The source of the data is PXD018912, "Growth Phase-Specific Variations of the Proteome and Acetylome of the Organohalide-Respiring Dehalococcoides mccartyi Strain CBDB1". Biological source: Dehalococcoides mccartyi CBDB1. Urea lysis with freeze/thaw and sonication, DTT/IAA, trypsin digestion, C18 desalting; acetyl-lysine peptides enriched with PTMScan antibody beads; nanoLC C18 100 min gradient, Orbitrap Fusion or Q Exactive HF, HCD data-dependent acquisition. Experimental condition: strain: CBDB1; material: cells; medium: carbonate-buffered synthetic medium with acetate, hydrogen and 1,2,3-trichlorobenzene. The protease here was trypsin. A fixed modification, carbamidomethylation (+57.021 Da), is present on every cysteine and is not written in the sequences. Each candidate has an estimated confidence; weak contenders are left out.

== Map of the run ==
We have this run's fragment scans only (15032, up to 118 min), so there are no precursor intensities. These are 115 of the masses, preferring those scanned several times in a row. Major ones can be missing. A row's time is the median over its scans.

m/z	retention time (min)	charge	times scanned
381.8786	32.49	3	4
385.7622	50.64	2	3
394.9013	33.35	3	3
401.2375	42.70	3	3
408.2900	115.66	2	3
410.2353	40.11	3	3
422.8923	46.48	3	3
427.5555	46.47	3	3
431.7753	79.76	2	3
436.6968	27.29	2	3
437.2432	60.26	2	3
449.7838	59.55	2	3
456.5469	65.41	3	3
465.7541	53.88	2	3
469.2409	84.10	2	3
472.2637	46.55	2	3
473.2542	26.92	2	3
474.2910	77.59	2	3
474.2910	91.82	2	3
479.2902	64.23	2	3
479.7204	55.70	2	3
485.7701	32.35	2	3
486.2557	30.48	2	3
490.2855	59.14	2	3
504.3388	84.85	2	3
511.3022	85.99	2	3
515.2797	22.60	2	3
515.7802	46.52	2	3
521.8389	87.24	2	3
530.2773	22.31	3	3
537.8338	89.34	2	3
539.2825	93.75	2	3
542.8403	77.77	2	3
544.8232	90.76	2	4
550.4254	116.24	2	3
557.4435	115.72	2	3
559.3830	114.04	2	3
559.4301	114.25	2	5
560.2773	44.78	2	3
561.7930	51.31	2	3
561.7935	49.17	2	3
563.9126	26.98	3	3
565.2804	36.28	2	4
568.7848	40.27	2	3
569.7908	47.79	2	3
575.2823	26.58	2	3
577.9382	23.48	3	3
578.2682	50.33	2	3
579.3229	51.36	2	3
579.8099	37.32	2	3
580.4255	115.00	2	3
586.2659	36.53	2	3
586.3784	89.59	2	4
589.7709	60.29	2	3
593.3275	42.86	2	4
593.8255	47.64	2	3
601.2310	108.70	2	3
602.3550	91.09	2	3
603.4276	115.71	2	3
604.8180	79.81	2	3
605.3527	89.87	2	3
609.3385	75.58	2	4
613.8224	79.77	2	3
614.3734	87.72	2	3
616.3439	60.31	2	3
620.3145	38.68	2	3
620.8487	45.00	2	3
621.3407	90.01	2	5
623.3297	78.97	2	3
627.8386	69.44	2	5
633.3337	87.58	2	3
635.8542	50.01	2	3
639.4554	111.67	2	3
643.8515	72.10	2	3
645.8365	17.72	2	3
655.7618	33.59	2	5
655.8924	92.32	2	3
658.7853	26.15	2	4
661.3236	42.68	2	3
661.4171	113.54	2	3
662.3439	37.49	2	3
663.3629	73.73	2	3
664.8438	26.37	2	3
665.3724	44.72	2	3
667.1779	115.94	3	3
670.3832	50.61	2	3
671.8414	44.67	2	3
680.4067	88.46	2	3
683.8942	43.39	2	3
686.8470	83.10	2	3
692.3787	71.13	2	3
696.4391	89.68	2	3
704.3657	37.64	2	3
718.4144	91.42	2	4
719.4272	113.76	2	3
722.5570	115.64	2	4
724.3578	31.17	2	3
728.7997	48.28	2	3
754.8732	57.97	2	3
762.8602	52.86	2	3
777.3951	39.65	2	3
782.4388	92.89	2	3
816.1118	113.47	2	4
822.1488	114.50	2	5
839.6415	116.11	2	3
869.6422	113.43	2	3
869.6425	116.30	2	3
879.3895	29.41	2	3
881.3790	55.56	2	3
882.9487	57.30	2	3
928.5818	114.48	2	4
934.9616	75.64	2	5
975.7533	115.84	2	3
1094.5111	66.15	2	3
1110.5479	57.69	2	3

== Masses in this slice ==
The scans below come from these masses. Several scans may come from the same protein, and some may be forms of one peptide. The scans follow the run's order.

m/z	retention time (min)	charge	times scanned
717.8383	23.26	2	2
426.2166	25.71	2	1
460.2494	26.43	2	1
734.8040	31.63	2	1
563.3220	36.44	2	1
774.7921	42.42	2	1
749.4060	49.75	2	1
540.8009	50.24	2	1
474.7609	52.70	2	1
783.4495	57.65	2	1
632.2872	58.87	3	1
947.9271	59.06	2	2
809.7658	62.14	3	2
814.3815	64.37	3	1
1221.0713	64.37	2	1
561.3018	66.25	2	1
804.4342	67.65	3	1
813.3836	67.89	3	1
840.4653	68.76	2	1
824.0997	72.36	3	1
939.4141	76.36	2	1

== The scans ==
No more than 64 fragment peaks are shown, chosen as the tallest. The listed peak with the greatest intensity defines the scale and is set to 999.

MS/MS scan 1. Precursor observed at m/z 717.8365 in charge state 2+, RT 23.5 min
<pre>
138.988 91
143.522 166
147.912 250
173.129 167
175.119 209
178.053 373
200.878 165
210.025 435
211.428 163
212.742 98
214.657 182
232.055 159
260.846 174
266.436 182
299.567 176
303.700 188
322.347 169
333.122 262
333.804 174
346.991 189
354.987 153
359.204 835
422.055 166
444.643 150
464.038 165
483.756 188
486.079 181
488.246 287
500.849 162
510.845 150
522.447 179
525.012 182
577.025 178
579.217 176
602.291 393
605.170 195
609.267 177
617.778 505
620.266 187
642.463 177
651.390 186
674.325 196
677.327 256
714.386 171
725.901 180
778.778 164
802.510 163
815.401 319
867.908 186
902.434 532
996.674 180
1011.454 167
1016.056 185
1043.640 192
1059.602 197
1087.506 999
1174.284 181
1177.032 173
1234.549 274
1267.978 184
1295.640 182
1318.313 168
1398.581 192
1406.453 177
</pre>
Assignments: 173.129 is a2, 175.119 is y1, 333.122 is M[Oxidation]GQ internal, 359.204 is y3, 488.246 is y4, 602.291 is y5, 609.267 is y11-NH3²⁺, 617.778 is y11²⁺, 620.266 is b6, 674.325 is y12²⁺, 815.401 is y7, 902.434 is y8, 1087.506 is y10, 1234.549 is y11
Proposed sequence: SLM[Oxidation]GQSNVNEPSR 0.99
Source protein: DNA 3'-5' helicase (pcrA, A0A916KMT2)

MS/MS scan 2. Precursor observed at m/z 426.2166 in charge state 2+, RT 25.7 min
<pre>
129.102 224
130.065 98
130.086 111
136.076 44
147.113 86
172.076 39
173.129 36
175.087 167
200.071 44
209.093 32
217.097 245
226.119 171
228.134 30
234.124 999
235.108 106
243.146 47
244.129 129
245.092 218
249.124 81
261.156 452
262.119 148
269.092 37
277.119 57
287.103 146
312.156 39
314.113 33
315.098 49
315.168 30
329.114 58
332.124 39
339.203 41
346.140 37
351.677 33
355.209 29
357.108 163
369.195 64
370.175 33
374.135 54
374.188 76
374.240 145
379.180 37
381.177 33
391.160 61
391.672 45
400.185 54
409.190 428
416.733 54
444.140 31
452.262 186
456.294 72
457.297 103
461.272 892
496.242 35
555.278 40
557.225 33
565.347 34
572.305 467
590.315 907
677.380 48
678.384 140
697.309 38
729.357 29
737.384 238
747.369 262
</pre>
Assignments: 129.102 is y1-H2O, 130.086 is y1-NH3, 147.113 is y1, 228.134 is LN internal, 234.124 is a2, 243.146 is y2-H2O, 244.129 is y2-NH3, 245.092 is b2-NH3, 249.124 is FE-CO internal, 261.156 is y2, 262.119 is b2, 277.119 is FE internal, 315.168 is SLN internal, 369.195 is y6²⁺, 374.135 is b3-NH3, 374.240 is y3, 391.160 is b3, 461.272 is y4, 572.305 is y5-H2O, 590.315 is y5, 737.384 is y6
Proposed sequence: NFESLNK 0.99
Source protein: Zinc-ribbon domain-containing protein (cbdbA914, A0A916KMH0)

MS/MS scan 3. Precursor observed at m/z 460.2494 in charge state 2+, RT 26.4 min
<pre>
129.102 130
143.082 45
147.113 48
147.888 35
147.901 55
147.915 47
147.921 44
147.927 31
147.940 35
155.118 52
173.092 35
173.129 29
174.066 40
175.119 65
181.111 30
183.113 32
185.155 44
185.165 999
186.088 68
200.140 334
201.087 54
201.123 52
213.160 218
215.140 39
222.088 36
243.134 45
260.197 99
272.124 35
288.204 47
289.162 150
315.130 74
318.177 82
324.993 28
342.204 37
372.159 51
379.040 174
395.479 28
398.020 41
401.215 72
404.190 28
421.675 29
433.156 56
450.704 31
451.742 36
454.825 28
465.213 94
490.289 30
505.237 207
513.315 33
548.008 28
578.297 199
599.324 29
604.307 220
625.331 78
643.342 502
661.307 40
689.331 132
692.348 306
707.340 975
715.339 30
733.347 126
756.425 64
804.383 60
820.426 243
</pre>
Assignments: 129.102 is y1-H2O, 147.113 is y1, 185.165 is a2, 213.160 is b2, 215.140 is IE-CO internal, 243.134 is IE internal, 318.177 is y3, 342.204 is b3, 401.215 is y4-CH4SO, 451.742 is p-NH3²⁺, 465.213 is y4, 578.297 is y5, 643.342 is y6-CH4SO, 689.331 is y6-H2O, 707.340 is y6, 756.425 is y7-CH4SO, 820.426 is y7
Proposed sequence: VIELM[Oxidation]GNK 0.99
Source protein: biotin carboxylase (accC, A0A916NXT0)

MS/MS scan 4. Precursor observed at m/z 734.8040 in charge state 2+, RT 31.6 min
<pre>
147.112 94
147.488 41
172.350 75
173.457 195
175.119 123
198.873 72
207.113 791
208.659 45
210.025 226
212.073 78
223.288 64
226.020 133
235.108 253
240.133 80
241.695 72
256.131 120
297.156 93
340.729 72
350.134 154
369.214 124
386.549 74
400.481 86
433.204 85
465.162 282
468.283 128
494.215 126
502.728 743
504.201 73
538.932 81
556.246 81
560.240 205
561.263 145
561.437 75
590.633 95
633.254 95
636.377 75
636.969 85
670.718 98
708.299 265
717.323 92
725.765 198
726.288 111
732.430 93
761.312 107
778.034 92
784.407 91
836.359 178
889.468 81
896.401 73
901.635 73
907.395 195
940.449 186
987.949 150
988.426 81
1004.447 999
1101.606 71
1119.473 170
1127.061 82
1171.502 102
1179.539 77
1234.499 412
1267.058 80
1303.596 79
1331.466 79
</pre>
Assignments: 175.119 is y1, 207.113 is a2, 235.108 is b2, 297.156 is PAQ internal, 350.134 is b3, 433.204 is y3, 465.162 is b4, 494.215 is y8-NH3²⁺, 502.728 is y8²⁺, 560.240 is y9²⁺, 561.263 is y4, 633.254 is b6, 708.299 is y5, 726.288 is p-NH3²⁺, 761.312 is b7, 836.359 is y6, 907.395 is y7, 940.449 is y8-CH4SO, 1004.447 is y8, 1119.473 is y9, 1234.499 is y10
Proposed sequence: SFDDPAQM[Oxidation]QEER 0.99
Source protein: DNA 3'-5' helicase (pcrA, A0A916KMT2)

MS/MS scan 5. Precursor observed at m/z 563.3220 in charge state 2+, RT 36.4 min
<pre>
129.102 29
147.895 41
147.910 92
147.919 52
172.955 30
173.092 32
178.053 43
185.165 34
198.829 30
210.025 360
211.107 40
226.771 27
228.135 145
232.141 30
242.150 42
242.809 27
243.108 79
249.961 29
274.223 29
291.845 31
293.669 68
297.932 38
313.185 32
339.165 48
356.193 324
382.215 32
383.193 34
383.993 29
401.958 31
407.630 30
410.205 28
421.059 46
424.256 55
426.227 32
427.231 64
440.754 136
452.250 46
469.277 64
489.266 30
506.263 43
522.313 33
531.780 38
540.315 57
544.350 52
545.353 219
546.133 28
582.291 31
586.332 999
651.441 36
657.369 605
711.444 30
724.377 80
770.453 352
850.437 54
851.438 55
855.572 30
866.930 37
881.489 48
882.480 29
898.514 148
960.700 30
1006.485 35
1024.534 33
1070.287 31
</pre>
Assignments: 211.107 is b2-NH3, 228.135 is b2, 232.141 is y2, 242.150 is QL internal, 243.108 is NQ internal, 293.669 is y6²⁺, 313.185 is QLA internal, 339.165 is b3-NH3, 356.193 is b3, 427.231 is NQLA internal, 440.754 is y9-H2O²⁺, 452.250 is b4-NH3, 469.277 is b4, 540.315 is b5, 586.332 is y6, 657.369 is y7, 770.453 is y8, 881.489 is y9-NH3, 898.514 is y9
Proposed sequence: LNQLAPSAVGR 0.99
Source protein: DNA 3'-5' helicase (pcrA, A0A916KMT2)

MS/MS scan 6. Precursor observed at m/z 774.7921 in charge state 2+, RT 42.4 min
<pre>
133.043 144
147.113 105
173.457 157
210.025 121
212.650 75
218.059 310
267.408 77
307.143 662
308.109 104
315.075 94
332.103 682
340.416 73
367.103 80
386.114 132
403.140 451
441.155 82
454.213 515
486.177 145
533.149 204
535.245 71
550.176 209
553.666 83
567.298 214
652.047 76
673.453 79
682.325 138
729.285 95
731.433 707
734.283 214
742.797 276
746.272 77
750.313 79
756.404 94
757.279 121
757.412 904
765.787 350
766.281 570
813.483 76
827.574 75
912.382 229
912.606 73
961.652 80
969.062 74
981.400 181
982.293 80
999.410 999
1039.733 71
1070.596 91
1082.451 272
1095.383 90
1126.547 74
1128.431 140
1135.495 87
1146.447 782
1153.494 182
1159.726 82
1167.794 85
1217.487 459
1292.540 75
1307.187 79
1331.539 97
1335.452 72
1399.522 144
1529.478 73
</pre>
Assignments: 133.043 is a1, 147.113 is y1, 218.059 is b2, 307.143 is y2, 308.109 is FC internal, 315.075 is b3-NH3, 332.103 is b3, 386.114 is b4-NH3, 403.140 is b4, 454.213 is y3, 486.177 is b5-CH4SO, 533.149 is b5-NH3, 550.176 is b5, 567.298 is y4, 682.325 is y5, 742.797 is p-CH4SO²⁺, 765.787 is p-H2O²⁺, 766.281 is p-NH3²⁺, 912.382 is y7, 981.400 is y8-H2O, 982.293 is b9, 999.410 is y8, 1082.451 is y9-CH4SO, 1095.383 is b10, 1128.431 is y9-H2O, 1146.447 is y9, 1217.487 is y10, 1331.539 is y11
Proposed sequence: CGNAM[Oxidation]SDDDLFCK 0.99
Source protein: Zinc-ribbon domain-containing protein (cbdbA914, A0A916KMH0)

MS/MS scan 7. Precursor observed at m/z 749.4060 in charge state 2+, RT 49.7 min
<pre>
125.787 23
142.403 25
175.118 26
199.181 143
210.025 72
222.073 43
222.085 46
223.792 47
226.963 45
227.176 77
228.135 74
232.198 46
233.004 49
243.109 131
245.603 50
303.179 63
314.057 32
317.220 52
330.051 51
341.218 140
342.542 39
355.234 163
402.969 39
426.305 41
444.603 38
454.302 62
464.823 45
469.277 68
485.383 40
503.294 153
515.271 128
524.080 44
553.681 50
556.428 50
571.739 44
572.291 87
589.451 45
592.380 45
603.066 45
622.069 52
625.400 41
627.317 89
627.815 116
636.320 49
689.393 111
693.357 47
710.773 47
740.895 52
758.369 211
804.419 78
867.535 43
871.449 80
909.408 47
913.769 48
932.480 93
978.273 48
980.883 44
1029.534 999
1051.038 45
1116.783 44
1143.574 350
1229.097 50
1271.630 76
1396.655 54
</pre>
Assignments: 175.118 is y1, 199.181 is a2, 227.176 is b2, 243.109 is QN internal, 303.179 is y2, 355.234 is b3, 469.277 is b4, 503.294 is y4, 515.271 is y9²⁺, 572.291 is y10²⁺, 627.317 is y11-H2O²⁺, 627.815 is y11-H2O²⁺+i, 636.320 is y11²⁺, 689.393 is y6, 740.895 is p-NH3²⁺, 804.419 is y7, 932.480 is y8, 1029.534 is y9, 1143.574 is y10, 1271.630 is y11
Proposed sequence: LLQNPQDSVSLQR 0.99
Source protein: DNA 3'-5' helicase (pcrA, A0A916KMT2)

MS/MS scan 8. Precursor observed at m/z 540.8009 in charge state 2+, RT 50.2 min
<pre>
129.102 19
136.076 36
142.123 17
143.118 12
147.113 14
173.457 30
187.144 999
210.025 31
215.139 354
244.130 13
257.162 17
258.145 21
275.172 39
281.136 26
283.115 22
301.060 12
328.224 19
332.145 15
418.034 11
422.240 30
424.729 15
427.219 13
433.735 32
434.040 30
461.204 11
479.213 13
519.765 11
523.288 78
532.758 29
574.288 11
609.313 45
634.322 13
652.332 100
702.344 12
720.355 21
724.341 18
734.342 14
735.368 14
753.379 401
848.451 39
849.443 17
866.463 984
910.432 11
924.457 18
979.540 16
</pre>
Assignments: 129.102 is y1-H2O, 147.113 is y1, 187.144 is a2, 215.139 is b2, 257.162 is y2-H2O, 258.145 is y2-NH3, 275.172 is y2, 328.224 is b3, 332.145 is TET internal, 422.240 is y3, 424.729 is y7-H2O²⁺, 433.735 is y7²⁺, 479.213 is TETF internal, 523.288 is y4, 634.322 is y5-H2O, 652.332 is y5, 735.368 is y6-H2O, 753.379 is y6, 848.451 is y7-H2O, 849.443 is y7-NH3, 866.463 is y7, 979.540 is y8
Proposed sequence: TIITETFQK 0.99
Source protein: Response regulator (cbdbA153, A0A916KLN8)

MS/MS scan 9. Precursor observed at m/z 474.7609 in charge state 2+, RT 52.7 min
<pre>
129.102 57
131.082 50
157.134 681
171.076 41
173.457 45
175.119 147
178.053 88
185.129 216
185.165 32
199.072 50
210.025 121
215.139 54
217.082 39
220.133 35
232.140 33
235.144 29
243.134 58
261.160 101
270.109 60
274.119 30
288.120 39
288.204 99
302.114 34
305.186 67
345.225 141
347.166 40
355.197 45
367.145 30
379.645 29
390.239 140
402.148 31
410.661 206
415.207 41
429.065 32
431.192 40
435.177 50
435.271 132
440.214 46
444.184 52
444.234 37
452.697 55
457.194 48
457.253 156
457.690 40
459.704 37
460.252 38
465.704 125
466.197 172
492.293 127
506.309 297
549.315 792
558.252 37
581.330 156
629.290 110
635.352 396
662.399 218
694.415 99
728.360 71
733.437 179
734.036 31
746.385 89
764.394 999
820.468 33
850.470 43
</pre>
Assignments: 157.134 is a2, 175.119 is y1, 185.129 is b2, 288.204 is y2, 435.271 is y3, 506.309 is y4, 635.352 is y5, 746.385 is y6-H2O, 764.394 is y6
Proposed sequence: ALEEAFIR 0.99
Source protein: DNA 3'-5' helicase (pcrA, A0A916KMT2)
Probable second peptide in the scan: ESALGFAVR (2+), giving 217.082 is b2, 288.120 is b3, 345.225 is y3, 492.293 is y4, 549.315 is y5, 662.399 is y6, 733.437 is y7, 820.468 is y8

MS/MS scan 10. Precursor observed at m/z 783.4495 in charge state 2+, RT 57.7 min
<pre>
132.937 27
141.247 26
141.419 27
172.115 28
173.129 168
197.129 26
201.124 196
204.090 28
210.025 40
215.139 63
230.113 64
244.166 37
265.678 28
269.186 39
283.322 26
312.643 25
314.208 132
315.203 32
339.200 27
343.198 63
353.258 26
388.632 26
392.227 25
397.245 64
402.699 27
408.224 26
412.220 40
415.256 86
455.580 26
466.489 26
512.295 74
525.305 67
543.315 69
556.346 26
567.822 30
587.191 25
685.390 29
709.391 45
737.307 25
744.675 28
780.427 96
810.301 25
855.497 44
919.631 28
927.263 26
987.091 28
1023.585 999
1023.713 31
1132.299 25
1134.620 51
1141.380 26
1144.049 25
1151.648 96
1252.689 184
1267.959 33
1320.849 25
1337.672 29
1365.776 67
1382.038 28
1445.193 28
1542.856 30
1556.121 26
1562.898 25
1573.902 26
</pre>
Assignments: 173.129 is a2, 197.129 is IT-H2O internal, 201.124 is b2, 215.139 is IT internal, 230.113 is TQ internal, 244.166 is y2, 314.208 is b3, 315.203 is y3, 343.198 is ITQ internal, 397.245 is b4-H2O, 415.256 is b4, 512.295 is y10²⁺, 525.305 is b5-H2O, 543.315 is b5, 556.346 is y5, 685.390 is y6, 855.497 is y8, 1023.585 is y10, 1134.620 is y11-NH3, 1151.648 is y11, 1252.689 is y12, 1365.776 is y13
Proposed sequence: TVITQPAAVEQIAPK 0.99
Source protein: Zinc-ribbon domain-containing protein (cbdbA914, A0A916KMH0)

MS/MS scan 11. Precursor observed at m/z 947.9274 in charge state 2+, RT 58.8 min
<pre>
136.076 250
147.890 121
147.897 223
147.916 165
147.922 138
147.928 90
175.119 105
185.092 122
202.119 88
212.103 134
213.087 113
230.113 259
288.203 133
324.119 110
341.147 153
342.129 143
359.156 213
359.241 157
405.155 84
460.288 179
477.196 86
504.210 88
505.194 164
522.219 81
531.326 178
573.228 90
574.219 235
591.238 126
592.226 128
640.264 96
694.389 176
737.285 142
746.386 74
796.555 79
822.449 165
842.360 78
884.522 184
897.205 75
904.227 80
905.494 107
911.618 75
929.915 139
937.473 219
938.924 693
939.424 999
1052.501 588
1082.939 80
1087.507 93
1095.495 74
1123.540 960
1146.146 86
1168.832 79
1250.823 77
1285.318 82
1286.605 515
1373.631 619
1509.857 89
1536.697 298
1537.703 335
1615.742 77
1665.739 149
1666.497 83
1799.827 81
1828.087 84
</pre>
Assignments: 136.076 is imm Y, 175.119 is y1, 202.119 is a2, 212.103 is b2-H2O, 213.087 is b2-NH3, 230.113 is b2, 288.203 is y2, 341.147 is b3-H2O, 342.129 is b3-NH3, 359.156 is b3, 359.241 is y3, 460.288 is y4, 504.210 is b4-H2O, 505.194 is b4-NH3, 522.219 is b4, 531.326 is y5, 591.238 is b5-H2O, 592.226 is b5-NH3, 694.389 is y6, 822.449 is y7, 937.473 is y8, 938.924 is p-H2O²⁺, 939.424 is p-H2O²⁺+i, 1052.501 is y9, 1123.540 is y10, 1286.605 is y11, 1373.631 is y12, 1536.697 is y13, 1537.703 is y13+i, 1665.739 is y14
Proposed sequence: QTEYSYADDQYATALR 0.99
Source protein: Zinc-ribbon domain-containing protein (cbdbA914, A0A916KMH0)

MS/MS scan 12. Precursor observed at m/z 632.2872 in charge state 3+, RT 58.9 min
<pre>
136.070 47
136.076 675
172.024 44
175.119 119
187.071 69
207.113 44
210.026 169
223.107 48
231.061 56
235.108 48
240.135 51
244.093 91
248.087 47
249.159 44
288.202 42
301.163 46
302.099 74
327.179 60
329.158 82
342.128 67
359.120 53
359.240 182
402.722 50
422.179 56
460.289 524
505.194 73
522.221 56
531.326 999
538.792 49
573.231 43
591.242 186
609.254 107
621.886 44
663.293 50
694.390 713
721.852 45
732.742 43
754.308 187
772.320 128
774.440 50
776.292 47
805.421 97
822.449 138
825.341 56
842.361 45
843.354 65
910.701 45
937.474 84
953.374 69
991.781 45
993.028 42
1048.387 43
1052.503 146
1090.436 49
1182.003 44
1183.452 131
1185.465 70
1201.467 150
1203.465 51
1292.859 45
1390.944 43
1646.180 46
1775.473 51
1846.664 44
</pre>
The same neutral mass as scan 11, at another charge and at about the same time. The peaks in common include that scan's y2, y3, y4, y5, y6, y7, y8 and y9.
Assignments: 136.076 is imm Y, 175.119 is y1, 187.071 is AD internal, 207.113 is YA-CO internal, 231.061 is DD internal, 235.108 is YA internal, 244.093 is DQ internal, 288.202 is y2, 302.099 is ADD internal, 342.128 is b3-NH3, 359.120 is DDQ internal, 359.240 is y3, 402.722 is y7-H2O²⁺, 460.289 is y4, 505.194 is b4-NH3, 522.221 is b4, 531.326 is y5, 591.242 is b5-H2O, 609.254 is b5, 694.390 is y6, 754.308 is b6-H2O, 772.320 is b6, 805.421 is y7-NH3, 822.449 is y7, 825.341 is b7-H2O, 843.354 is b7, 937.474 is y8, 1052.503 is y9, 1183.452 is b10-H2O, 1201.467 is b10
Proposed sequence: QTEYSYADDQYATALR 0.99
Source protein: Zinc-ribbon domain-containing protein (cbdbA914, A0A916KMH0)

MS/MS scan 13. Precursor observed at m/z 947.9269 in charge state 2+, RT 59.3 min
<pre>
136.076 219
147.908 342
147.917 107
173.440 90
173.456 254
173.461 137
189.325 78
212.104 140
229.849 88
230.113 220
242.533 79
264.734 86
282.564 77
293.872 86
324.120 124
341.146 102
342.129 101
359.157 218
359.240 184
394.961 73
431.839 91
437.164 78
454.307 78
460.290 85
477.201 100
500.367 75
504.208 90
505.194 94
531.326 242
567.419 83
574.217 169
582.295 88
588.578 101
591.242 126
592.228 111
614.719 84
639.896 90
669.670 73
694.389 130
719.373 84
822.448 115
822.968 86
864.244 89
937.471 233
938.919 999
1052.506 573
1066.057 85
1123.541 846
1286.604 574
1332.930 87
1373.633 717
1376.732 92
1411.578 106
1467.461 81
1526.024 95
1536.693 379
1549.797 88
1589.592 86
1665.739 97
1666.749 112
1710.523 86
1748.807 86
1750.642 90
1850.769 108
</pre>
Same neutral mass as scan 12, at another charge and at about the same time. The peaks in common include scan 12's y3, y4, y5, y6, y7, y8 and y9.
Assignments: 136.076 is imm Y, 212.104 is b2-H2O, 230.113 is b2, 341.146 is b3-H2O, 342.129 is b3-NH3, 359.157 is b3, 359.240 is y3, 437.164 is SYAD internal, 460.290 is y4, 504.208 is b4-H2O, 505.194 is b4-NH3, 531.326 is y5, 591.242 is b5-H2O, 592.228 is b5-NH3, 694.389 is y6, 822.448 is y7, 937.471 is y8, 938.919 is p-H2O²⁺, 1052.506 is y9, 1123.541 is y10, 1286.604 is y11, 1373.633 is y12, 1536.693 is y13, 1665.739 is y14, 1666.749 is y14+i
Proposed sequence: QTEYSYADDQYATALR 0.99
Source protein: Zinc-ribbon domain-containing protein (cbdbA914, A0A916KMH0)

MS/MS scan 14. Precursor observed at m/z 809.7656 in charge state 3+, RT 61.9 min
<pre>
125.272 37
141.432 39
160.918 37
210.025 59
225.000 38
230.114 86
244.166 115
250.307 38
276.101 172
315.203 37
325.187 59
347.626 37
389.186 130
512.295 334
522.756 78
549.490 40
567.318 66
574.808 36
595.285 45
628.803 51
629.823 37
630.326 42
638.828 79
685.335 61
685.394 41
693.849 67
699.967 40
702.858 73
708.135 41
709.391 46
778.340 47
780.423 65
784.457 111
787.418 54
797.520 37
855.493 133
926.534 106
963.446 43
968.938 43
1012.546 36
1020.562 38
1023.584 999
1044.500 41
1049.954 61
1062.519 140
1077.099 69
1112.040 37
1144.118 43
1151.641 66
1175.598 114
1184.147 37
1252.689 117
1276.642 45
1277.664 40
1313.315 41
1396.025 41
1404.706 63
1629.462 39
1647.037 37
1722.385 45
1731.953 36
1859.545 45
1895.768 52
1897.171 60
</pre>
Against scan 10, this peptide measures about 861.39 Da heavier. Recurring here: scan 10's y2, y3, y6, y8, y10, y10²⁺, y11 and y12. Shifted by that mass: that scan's b2 to 1062.519 (b9 here), b3 to 1175.598 (b10 here), b4 to 1276.642 (b11 here), b5 to 1404.706 (b12 here).
Assignments: 230.114 is TQ internal, 244.166 is y2, 276.101 is b2, 315.203 is y3, 325.187 is b3-CH4SO, 389.186 is b3, 512.295 is y10²⁺, 522.756 is b9-H2O²⁺, 567.318 is y11-H2O²⁺, 629.823 is b11-H2O²⁺, 630.326 is b11-H2O²⁺+i, 638.828 is b11²⁺, 685.394 is y6, 693.849 is b12-H2O²⁺, 702.858 is b12²⁺, 784.457 is y7, 855.493 is y8, 926.534 is y9, 963.446 is b8, 1023.584 is y10, 1044.500 is b9-H2O, 1062.519 is b9, 1151.641 is y11, 1175.598 is b10, 1252.689 is y12, 1276.642 is b11, 1404.706 is b12
Proposed sequence: M[Oxidation]QLTEDKTVITQPAAVEQIAPK 0.99
Source protein: Zinc-ribbon domain-containing protein (cbdbA914, A0A916KMH0)

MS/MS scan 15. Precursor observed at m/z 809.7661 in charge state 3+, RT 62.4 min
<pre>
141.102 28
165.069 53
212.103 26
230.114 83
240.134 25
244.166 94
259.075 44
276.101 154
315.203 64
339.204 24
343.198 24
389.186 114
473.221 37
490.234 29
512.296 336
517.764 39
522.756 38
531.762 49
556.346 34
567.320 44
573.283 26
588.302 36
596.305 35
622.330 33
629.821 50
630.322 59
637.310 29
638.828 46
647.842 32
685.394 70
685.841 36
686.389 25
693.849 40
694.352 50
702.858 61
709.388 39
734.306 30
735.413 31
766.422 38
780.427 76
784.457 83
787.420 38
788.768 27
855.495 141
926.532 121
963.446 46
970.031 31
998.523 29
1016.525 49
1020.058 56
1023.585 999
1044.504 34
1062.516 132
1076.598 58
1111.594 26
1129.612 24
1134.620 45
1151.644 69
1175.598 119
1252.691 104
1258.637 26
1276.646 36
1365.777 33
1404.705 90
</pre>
Same precursor as scan 14. The peaks in common include scan 14's y6, y7, y8, y9, y10, y10²⁺, y11 and y12.
Assignments: 212.103 is b2-CH4SO, 230.114 is TQ internal, 240.134 is PAA internal, 244.166 is y2, 259.075 is b2-NH3, 276.101 is b2, 315.203 is y3, 339.204 is PAAV internal, 343.198 is y6²⁺, 389.186 is b3, 473.221 is b8-H2O²⁺, 490.234 is b4, 512.296 is y10²⁺, 522.756 is b9-H2O²⁺, 531.762 is b9²⁺, 556.346 is y5, 567.320 is y11-H2O²⁺, 588.302 is b10²⁺, 596.305 is PAAVEQ internal, 629.821 is b11-H2O²⁺, 630.322 is b11-H2O²⁺+i, 638.828 is b11²⁺, 685.394 is y6, 693.849 is b12-H2O²⁺, 694.352 is b12-H2O²⁺+i, 702.858 is b12²⁺, 734.306 is b6, 784.457 is y7, 855.495 is y8, 926.532 is y9, 963.446 is b8, 998.523 is b9-CH4SO, 1020.058 is y19²⁺, 1023.585 is y10, 1044.504 is b9-H2O, 1062.516 is b9, 1076.598 is y20²⁺, 1111.594 is b10-CH4SO, 1134.620 is y11-NH3, 1151.644 is y11, 1175.598 is b10, 1252.691 is y12, 1258.637 is b11-H2O, 1276.646 is b11, 1365.777 is y13, 1404.705 is b12
Proposed sequence: M[Oxidation]QLTEDKTVITQPAAVEQIAPK 0.99
Source protein: Zinc-ribbon domain-containing protein (cbdbA914, A0A916KMH0)

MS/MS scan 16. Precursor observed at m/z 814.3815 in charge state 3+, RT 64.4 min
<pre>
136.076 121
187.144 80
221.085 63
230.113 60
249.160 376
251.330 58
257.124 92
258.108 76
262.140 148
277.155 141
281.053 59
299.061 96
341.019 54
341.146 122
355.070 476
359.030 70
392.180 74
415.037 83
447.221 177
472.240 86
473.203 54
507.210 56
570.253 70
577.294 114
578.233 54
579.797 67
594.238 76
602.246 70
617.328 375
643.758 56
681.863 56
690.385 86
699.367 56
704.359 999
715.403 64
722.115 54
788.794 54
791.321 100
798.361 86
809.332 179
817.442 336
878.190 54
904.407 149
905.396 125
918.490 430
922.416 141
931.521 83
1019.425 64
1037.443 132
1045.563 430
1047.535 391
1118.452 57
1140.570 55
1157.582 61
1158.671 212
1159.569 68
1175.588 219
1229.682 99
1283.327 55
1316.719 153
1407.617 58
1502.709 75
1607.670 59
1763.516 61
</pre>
Assignments: 136.076 is imm Y, 230.113 is TQ internal, 249.160 is a2, 257.124 is QQ internal, 258.108 is QE internal, 262.140 is y2, 277.155 is b2, 392.180 is b3, 447.221 is y4, 472.240 is QETI internal, 473.203 is DTQQ internal, 507.210 is b4, 594.238 is b5, 617.328 is y6, 704.359 is y7, 791.321 is b7-H2O, 809.332 is b7, 817.442 is y8, 904.407 is b8-H2O, 905.396 is b8-NH3, 918.490 is y9, 922.416 is b8, 1019.425 is b9-H2O, 1037.443 is b9, 1047.535 is y10, 1157.582 is y11-H2O, 1175.588 is y11, 1502.709 is y14-NH3, 1607.670 is b14-NH3
Proposed sequence: YIDDSNTIDTQQETISGLNADK 0.99
Source protein: Zinc-ribbon domain-containing protein (cbdbA914, A0A916KMH0)

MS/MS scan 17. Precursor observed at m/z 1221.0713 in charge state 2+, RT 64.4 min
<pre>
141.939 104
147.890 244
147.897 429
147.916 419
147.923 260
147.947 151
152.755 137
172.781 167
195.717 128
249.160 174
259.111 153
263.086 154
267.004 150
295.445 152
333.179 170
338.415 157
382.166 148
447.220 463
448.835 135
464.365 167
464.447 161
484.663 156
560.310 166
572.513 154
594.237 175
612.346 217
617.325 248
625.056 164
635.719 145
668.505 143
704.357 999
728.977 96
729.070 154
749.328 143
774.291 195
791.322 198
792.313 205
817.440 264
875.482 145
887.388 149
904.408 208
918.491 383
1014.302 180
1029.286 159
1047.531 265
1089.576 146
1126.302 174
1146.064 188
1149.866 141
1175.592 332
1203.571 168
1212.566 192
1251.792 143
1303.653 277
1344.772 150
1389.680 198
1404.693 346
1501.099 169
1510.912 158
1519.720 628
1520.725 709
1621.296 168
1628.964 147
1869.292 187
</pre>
Same neutral mass as scan 16, at another charge and at about the same time. Recurring here: that scan's b5, y4, y6, y7, y8, y9, y10 and y11.
Assignments: 249.160 is a2, 333.179 is y3, 447.220 is y4, 560.310 is y5, 594.237 is b5, 617.325 is y6, 704.357 is y7, 791.322 is b7-H2O, 792.313 is b7-NH3, 817.440 is y8, 904.408 is b8-H2O, 918.491 is y9, 1047.531 is y10, 1175.592 is y11, 1212.566 is p-NH3²⁺, 1303.653 is y12, 1404.693 is y13, 1519.720 is y14, 1520.725 is y14+i
Proposed sequence: YIDDSNTIDTQQETISGLNADK 0.99
Source protein: Zinc-ribbon domain-containing protein (cbdbA914, A0A916KMH0)

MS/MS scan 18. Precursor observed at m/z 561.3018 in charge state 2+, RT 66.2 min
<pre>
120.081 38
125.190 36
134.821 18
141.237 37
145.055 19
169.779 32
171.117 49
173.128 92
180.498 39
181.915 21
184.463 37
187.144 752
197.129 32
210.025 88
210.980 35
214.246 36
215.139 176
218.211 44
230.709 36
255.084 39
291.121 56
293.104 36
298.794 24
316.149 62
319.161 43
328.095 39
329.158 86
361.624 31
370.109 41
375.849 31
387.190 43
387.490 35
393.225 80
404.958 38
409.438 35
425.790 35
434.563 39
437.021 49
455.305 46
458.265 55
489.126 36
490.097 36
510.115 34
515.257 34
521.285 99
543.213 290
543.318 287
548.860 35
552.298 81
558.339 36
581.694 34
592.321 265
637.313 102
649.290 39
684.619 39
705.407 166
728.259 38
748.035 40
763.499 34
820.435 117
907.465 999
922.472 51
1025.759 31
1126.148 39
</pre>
Assignments: 120.081 is imm F, 187.144 is a2, 197.129 is b2-H2O, 215.139 is b2, 316.149 is LSD internal, 387.190 is SDLA internal, 393.225 is y3, 521.285 is y4, 552.298 is p-H2O²⁺, 592.321 is y5, 705.407 is y6, 820.435 is y7, 907.465 is y8
Proposed sequence: TLSDLAQFAR 0.99
Source protein: DNA 3'-5' helicase (pcrA, A0A916KMT2)

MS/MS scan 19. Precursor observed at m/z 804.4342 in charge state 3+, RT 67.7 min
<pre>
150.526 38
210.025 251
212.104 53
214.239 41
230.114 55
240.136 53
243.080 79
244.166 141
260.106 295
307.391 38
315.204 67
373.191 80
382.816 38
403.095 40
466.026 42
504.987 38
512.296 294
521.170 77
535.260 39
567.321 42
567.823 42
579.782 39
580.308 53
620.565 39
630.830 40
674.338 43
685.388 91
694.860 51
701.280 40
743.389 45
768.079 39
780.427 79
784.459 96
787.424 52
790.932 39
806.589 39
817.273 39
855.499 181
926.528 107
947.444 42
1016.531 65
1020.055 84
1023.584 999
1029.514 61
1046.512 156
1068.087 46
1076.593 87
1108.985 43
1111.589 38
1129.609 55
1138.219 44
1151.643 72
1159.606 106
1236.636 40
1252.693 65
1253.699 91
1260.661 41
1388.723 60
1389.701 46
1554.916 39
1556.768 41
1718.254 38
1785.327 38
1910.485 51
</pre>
Compared with scan 14, this peptide measures about 15.99 Da lighter. The peaks in common include that scan's y6, y7, y8, y9, y10, y10²⁺, y11 and y12. Moved by the same mass: that scan's b2 to 260.106, b3 to 373.191, b8 to 947.444, b9 to 1046.512, b10 to 1159.606.
Assignments: 212.104 is TQ-H2O internal, 230.114 is TQ internal, 240.136 is PAA internal, 243.080 is b2-NH3, 244.166 is y2, 260.106 is b2, 315.204 is y3, 373.191 is b3, 512.296 is y10²⁺, 567.321 is y11-H2O²⁺, 567.823 is y11-H2O²⁺+i, 580.308 is b10²⁺, 630.830 is b11²⁺, 685.388 is y6, 694.860 is b12²⁺, 701.280 is b6-NH3, 743.389 is b13²⁺, 784.459 is y7, 855.499 is y8, 926.528 is y9, 947.444 is b8, 1020.055 is y19²⁺, 1023.584 is y10, 1046.512 is b9, 1068.087 is y20-NH3²⁺, 1076.593 is y20²⁺, 1151.643 is y11, 1159.606 is b10, 1252.693 is y12, 1253.699 is y12+i, 1260.661 is b11, 1388.723 is b12
Proposed sequence: MQLTEDKTVITQPAAVEQIAPK 0.99
Source protein: Zinc-ribbon domain-containing protein (cbdbA914, A0A916KMH0)

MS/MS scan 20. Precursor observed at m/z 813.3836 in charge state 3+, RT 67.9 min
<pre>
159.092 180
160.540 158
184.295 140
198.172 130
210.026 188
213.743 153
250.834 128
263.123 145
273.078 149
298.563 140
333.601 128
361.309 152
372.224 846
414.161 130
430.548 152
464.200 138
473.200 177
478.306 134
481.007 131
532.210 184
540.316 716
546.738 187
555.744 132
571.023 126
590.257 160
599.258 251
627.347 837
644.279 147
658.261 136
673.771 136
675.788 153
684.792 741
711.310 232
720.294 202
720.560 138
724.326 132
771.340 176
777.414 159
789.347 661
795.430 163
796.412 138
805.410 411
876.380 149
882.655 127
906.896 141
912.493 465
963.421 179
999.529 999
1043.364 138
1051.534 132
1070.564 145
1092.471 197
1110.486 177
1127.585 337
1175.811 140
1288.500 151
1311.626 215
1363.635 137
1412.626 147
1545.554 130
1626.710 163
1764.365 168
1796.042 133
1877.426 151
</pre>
Assignments: 159.092 is imm W, 372.224 is y3, 532.210 is b5, 540.316 is y5, 627.347 is y6, 771.340 is b8-H2O, 789.347 is b8, 876.380 is b9, 912.493 is y8, 963.421 is b10, 999.529 is y9, 1070.564 is y10, 1092.471 is b11-H2O, 1110.486 is b11, 1127.585 is y11, 1311.626 is y13-NH3
Proposed sequence: TPM[Oxidation]GETGVSSFSNGASVWSPAPQK 0.98
Source protein: Zinc-ribbon domain-containing protein (cbdbA914, A0A916KMH0)

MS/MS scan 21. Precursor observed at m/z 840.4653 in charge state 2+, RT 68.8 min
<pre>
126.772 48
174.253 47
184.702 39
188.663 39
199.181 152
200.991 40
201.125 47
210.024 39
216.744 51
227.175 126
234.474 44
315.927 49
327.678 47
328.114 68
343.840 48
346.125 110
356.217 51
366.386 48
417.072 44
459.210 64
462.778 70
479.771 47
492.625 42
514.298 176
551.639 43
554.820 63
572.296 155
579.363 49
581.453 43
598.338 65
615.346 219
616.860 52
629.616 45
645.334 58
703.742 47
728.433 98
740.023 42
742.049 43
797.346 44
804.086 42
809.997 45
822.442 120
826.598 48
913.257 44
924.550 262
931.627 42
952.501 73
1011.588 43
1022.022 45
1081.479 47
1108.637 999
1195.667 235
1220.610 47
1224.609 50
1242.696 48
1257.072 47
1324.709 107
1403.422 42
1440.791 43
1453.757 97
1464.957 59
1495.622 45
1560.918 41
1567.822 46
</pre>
Assignments: 199.181 is a2, 227.175 is b2, 328.114 is EES-H2O internal, 346.125 is EES internal, 356.217 is b3, 459.210 is IEES internal, 462.778 is y8²⁺, 514.298 is y4, 554.820 is y10²⁺, 572.296 is b5, 598.338 is y11²⁺, 615.346 is y5, 728.433 is y6, 924.550 is y8, 952.501 is b9, 1011.588 is y9, 1108.637 is y10, 1195.667 is y11, 1324.709 is y12, 1453.757 is y13
Proposed sequence: LIEESPSPVITPELR 0.99
Source protein: biotin carboxylase (accC, A0A916NXT0)

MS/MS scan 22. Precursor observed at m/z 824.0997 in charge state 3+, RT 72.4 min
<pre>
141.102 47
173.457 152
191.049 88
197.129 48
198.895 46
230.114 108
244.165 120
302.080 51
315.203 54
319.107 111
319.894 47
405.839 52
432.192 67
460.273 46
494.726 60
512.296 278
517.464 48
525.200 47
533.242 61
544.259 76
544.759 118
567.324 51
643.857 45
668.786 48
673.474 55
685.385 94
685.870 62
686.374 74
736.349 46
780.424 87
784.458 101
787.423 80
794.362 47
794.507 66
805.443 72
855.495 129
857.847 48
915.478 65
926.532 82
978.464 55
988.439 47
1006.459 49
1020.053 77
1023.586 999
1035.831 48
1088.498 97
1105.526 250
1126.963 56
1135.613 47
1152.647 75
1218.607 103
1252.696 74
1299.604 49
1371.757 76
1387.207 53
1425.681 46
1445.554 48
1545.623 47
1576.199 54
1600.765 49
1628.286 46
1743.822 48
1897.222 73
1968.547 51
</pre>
Against scan 15, the neutral mass is about 43.00 Da heavier. Recurring here: that scan's y6, y7, y8, y9, y10, y10²⁺, y12 and y19²⁺. Shifted by that mass: scan 15's b2 to 319.107, b3 to 432.192, b4 to 533.242, b8 to 1006.459, b9 to 1105.526.
Assignments: 191.049 is b1, 230.114 is TQ internal, 244.165 is y2, 302.080 is b2-NH3, 315.203 is y3, 319.107 is b2, 432.192 is b3, 494.726 is b8-H2O²⁺, 512.296 is y10²⁺, 533.242 is b4, 544.259 is b9-H2O²⁺, 567.324 is y11-H2O²⁺, 685.385 is y6, 784.458 is y7, 855.495 is y8, 926.532 is y9, 978.464 is a8, 988.439 is b8-H2O, 1006.459 is b8, 1020.053 is y19²⁺, 1023.586 is y10, 1088.498 is b9-NH3, 1105.526 is b9, 1218.607 is b10, 1252.696 is y12
Proposed sequence: [Carbamyl]-M[Oxidation]QLTEDKTVITQPAAVEQIAPK 0.90
Source protein: Zinc-ribbon domain-containing protein (cbdbA914, A0A916KMH0)

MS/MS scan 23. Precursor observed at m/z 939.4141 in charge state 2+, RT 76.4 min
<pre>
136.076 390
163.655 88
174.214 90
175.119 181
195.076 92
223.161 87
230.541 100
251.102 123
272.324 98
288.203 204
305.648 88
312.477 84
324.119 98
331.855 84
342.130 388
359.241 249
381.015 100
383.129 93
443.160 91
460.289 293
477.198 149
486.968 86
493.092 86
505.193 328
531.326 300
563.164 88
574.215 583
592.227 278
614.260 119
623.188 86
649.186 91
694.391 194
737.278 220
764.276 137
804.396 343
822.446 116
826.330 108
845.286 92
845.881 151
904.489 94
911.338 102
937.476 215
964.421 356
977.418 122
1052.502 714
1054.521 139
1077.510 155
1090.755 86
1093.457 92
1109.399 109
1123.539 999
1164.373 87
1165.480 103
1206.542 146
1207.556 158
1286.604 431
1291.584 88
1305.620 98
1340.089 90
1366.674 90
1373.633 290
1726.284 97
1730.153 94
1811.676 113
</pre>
Compared with scan 13, the neutral mass is about 17.03 Da lighter. Recurring here: scan 13's y5, y6, y7, y8, y9, y10, y11 and y12. Moved by the same mass: scan 13's b3 to 342.130.
Assignments: 136.076 is imm Y, 175.119 is y1, 195.076 is b2-H2O, 251.102 is YS internal, 288.203 is y2, 324.119 is b3-H2O, 342.130 is b3, 359.241 is y3, 460.289 is y4, 477.198 is a4, 505.193 is b4, 531.326 is y5, 574.215 is b5-H2O, 592.227 is b5, 694.391 is y6, 737.278 is b6-H2O, 822.446 is y7, 826.330 is b7, 937.476 is y8, 1052.502 is y9, 1123.539 is y10, 1286.604 is y11, 1373.633 is y12
Proposed sequence: [Gln->pyro-Glu]-QTEYSYADDQYATALR 0.99
Source protein: Zinc-ribbon domain-containing protein (cbdbA914, A0A916KMH0)

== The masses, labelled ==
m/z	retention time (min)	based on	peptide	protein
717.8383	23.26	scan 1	SLM[Oxidation]GQSNVNEPSR	pcrA
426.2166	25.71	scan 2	NFESLNK	cbdbA914
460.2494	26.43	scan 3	VIELM[Oxidation]GNK	accC
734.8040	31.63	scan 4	SFDDPAQM[Oxidation]QEER	pcrA
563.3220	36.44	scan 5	LNQLAPSAVGR	pcrA
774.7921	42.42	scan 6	CGNAM[Oxidation]SDDDLFCK	cbdbA914
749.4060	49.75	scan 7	LLQNPQDSVSLQR	pcrA
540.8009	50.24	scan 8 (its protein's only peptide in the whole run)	TIITETFQK	cbdbA153 (rests on one peptide)
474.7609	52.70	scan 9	ALEEAFIR	pcrA
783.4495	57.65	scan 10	TVITQPAAVEQIAPK	cbdbA914
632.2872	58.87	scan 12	QTEYSYADDQYATALR	cbdbA914
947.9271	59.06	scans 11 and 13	QTEYSYADDQYATALR	cbdbA914
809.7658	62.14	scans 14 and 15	M[Oxidation]QLTEDKTVITQPAAVEQIAPK	cbdbA914
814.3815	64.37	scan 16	YIDDSNTIDTQQETISGLNADK	cbdbA914
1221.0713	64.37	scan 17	YIDDSNTIDTQQETISGLNADK	cbdbA914
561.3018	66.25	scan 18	TLSDLAQFAR	pcrA
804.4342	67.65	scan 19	MQLTEDKTVITQPAAVEQIAPK	cbdbA914
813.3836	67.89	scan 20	TPM[Oxidation]GETGVSSFSNGASVWSPAPQK	cbdbA914
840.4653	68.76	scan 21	LIEESPSPVITPELR	accC
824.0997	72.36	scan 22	[Carbamyl]-M[Oxidation]QLTEDKTVITQPAAVEQIAPK	cbdbA914
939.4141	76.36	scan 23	[Gln->pyro-Glu]-QTEYSYADDQYATALR	cbdbA914

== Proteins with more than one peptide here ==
- Scans 1, 4, 5, 7, 9 and 18: 6 peptides of DNA 3'-5' helicase (pcrA, A0A916KMT2). These scans cover residues 72-82, 362-369, 397-409, 422-431, 584-595 and 618-630 of its 738 residues.
- Scans 2, 6, 10, 11, 12, 13, 14, 15, 16, 17, 19, 20, 22 and 23: 7 peptides of Zinc-ribbon domain-containing protein (cbdbA914, A0A916KMH0). These scans cover residues 7-19, 28-73, 101-122, 168-174 and 184-199 of its 256 residues.
- Scans 3 and 21: 2 peptides of biotin carboxylase (accC, A0A916NXT0). These scans cover residues 109-116 and 238-252 of its 498 residues.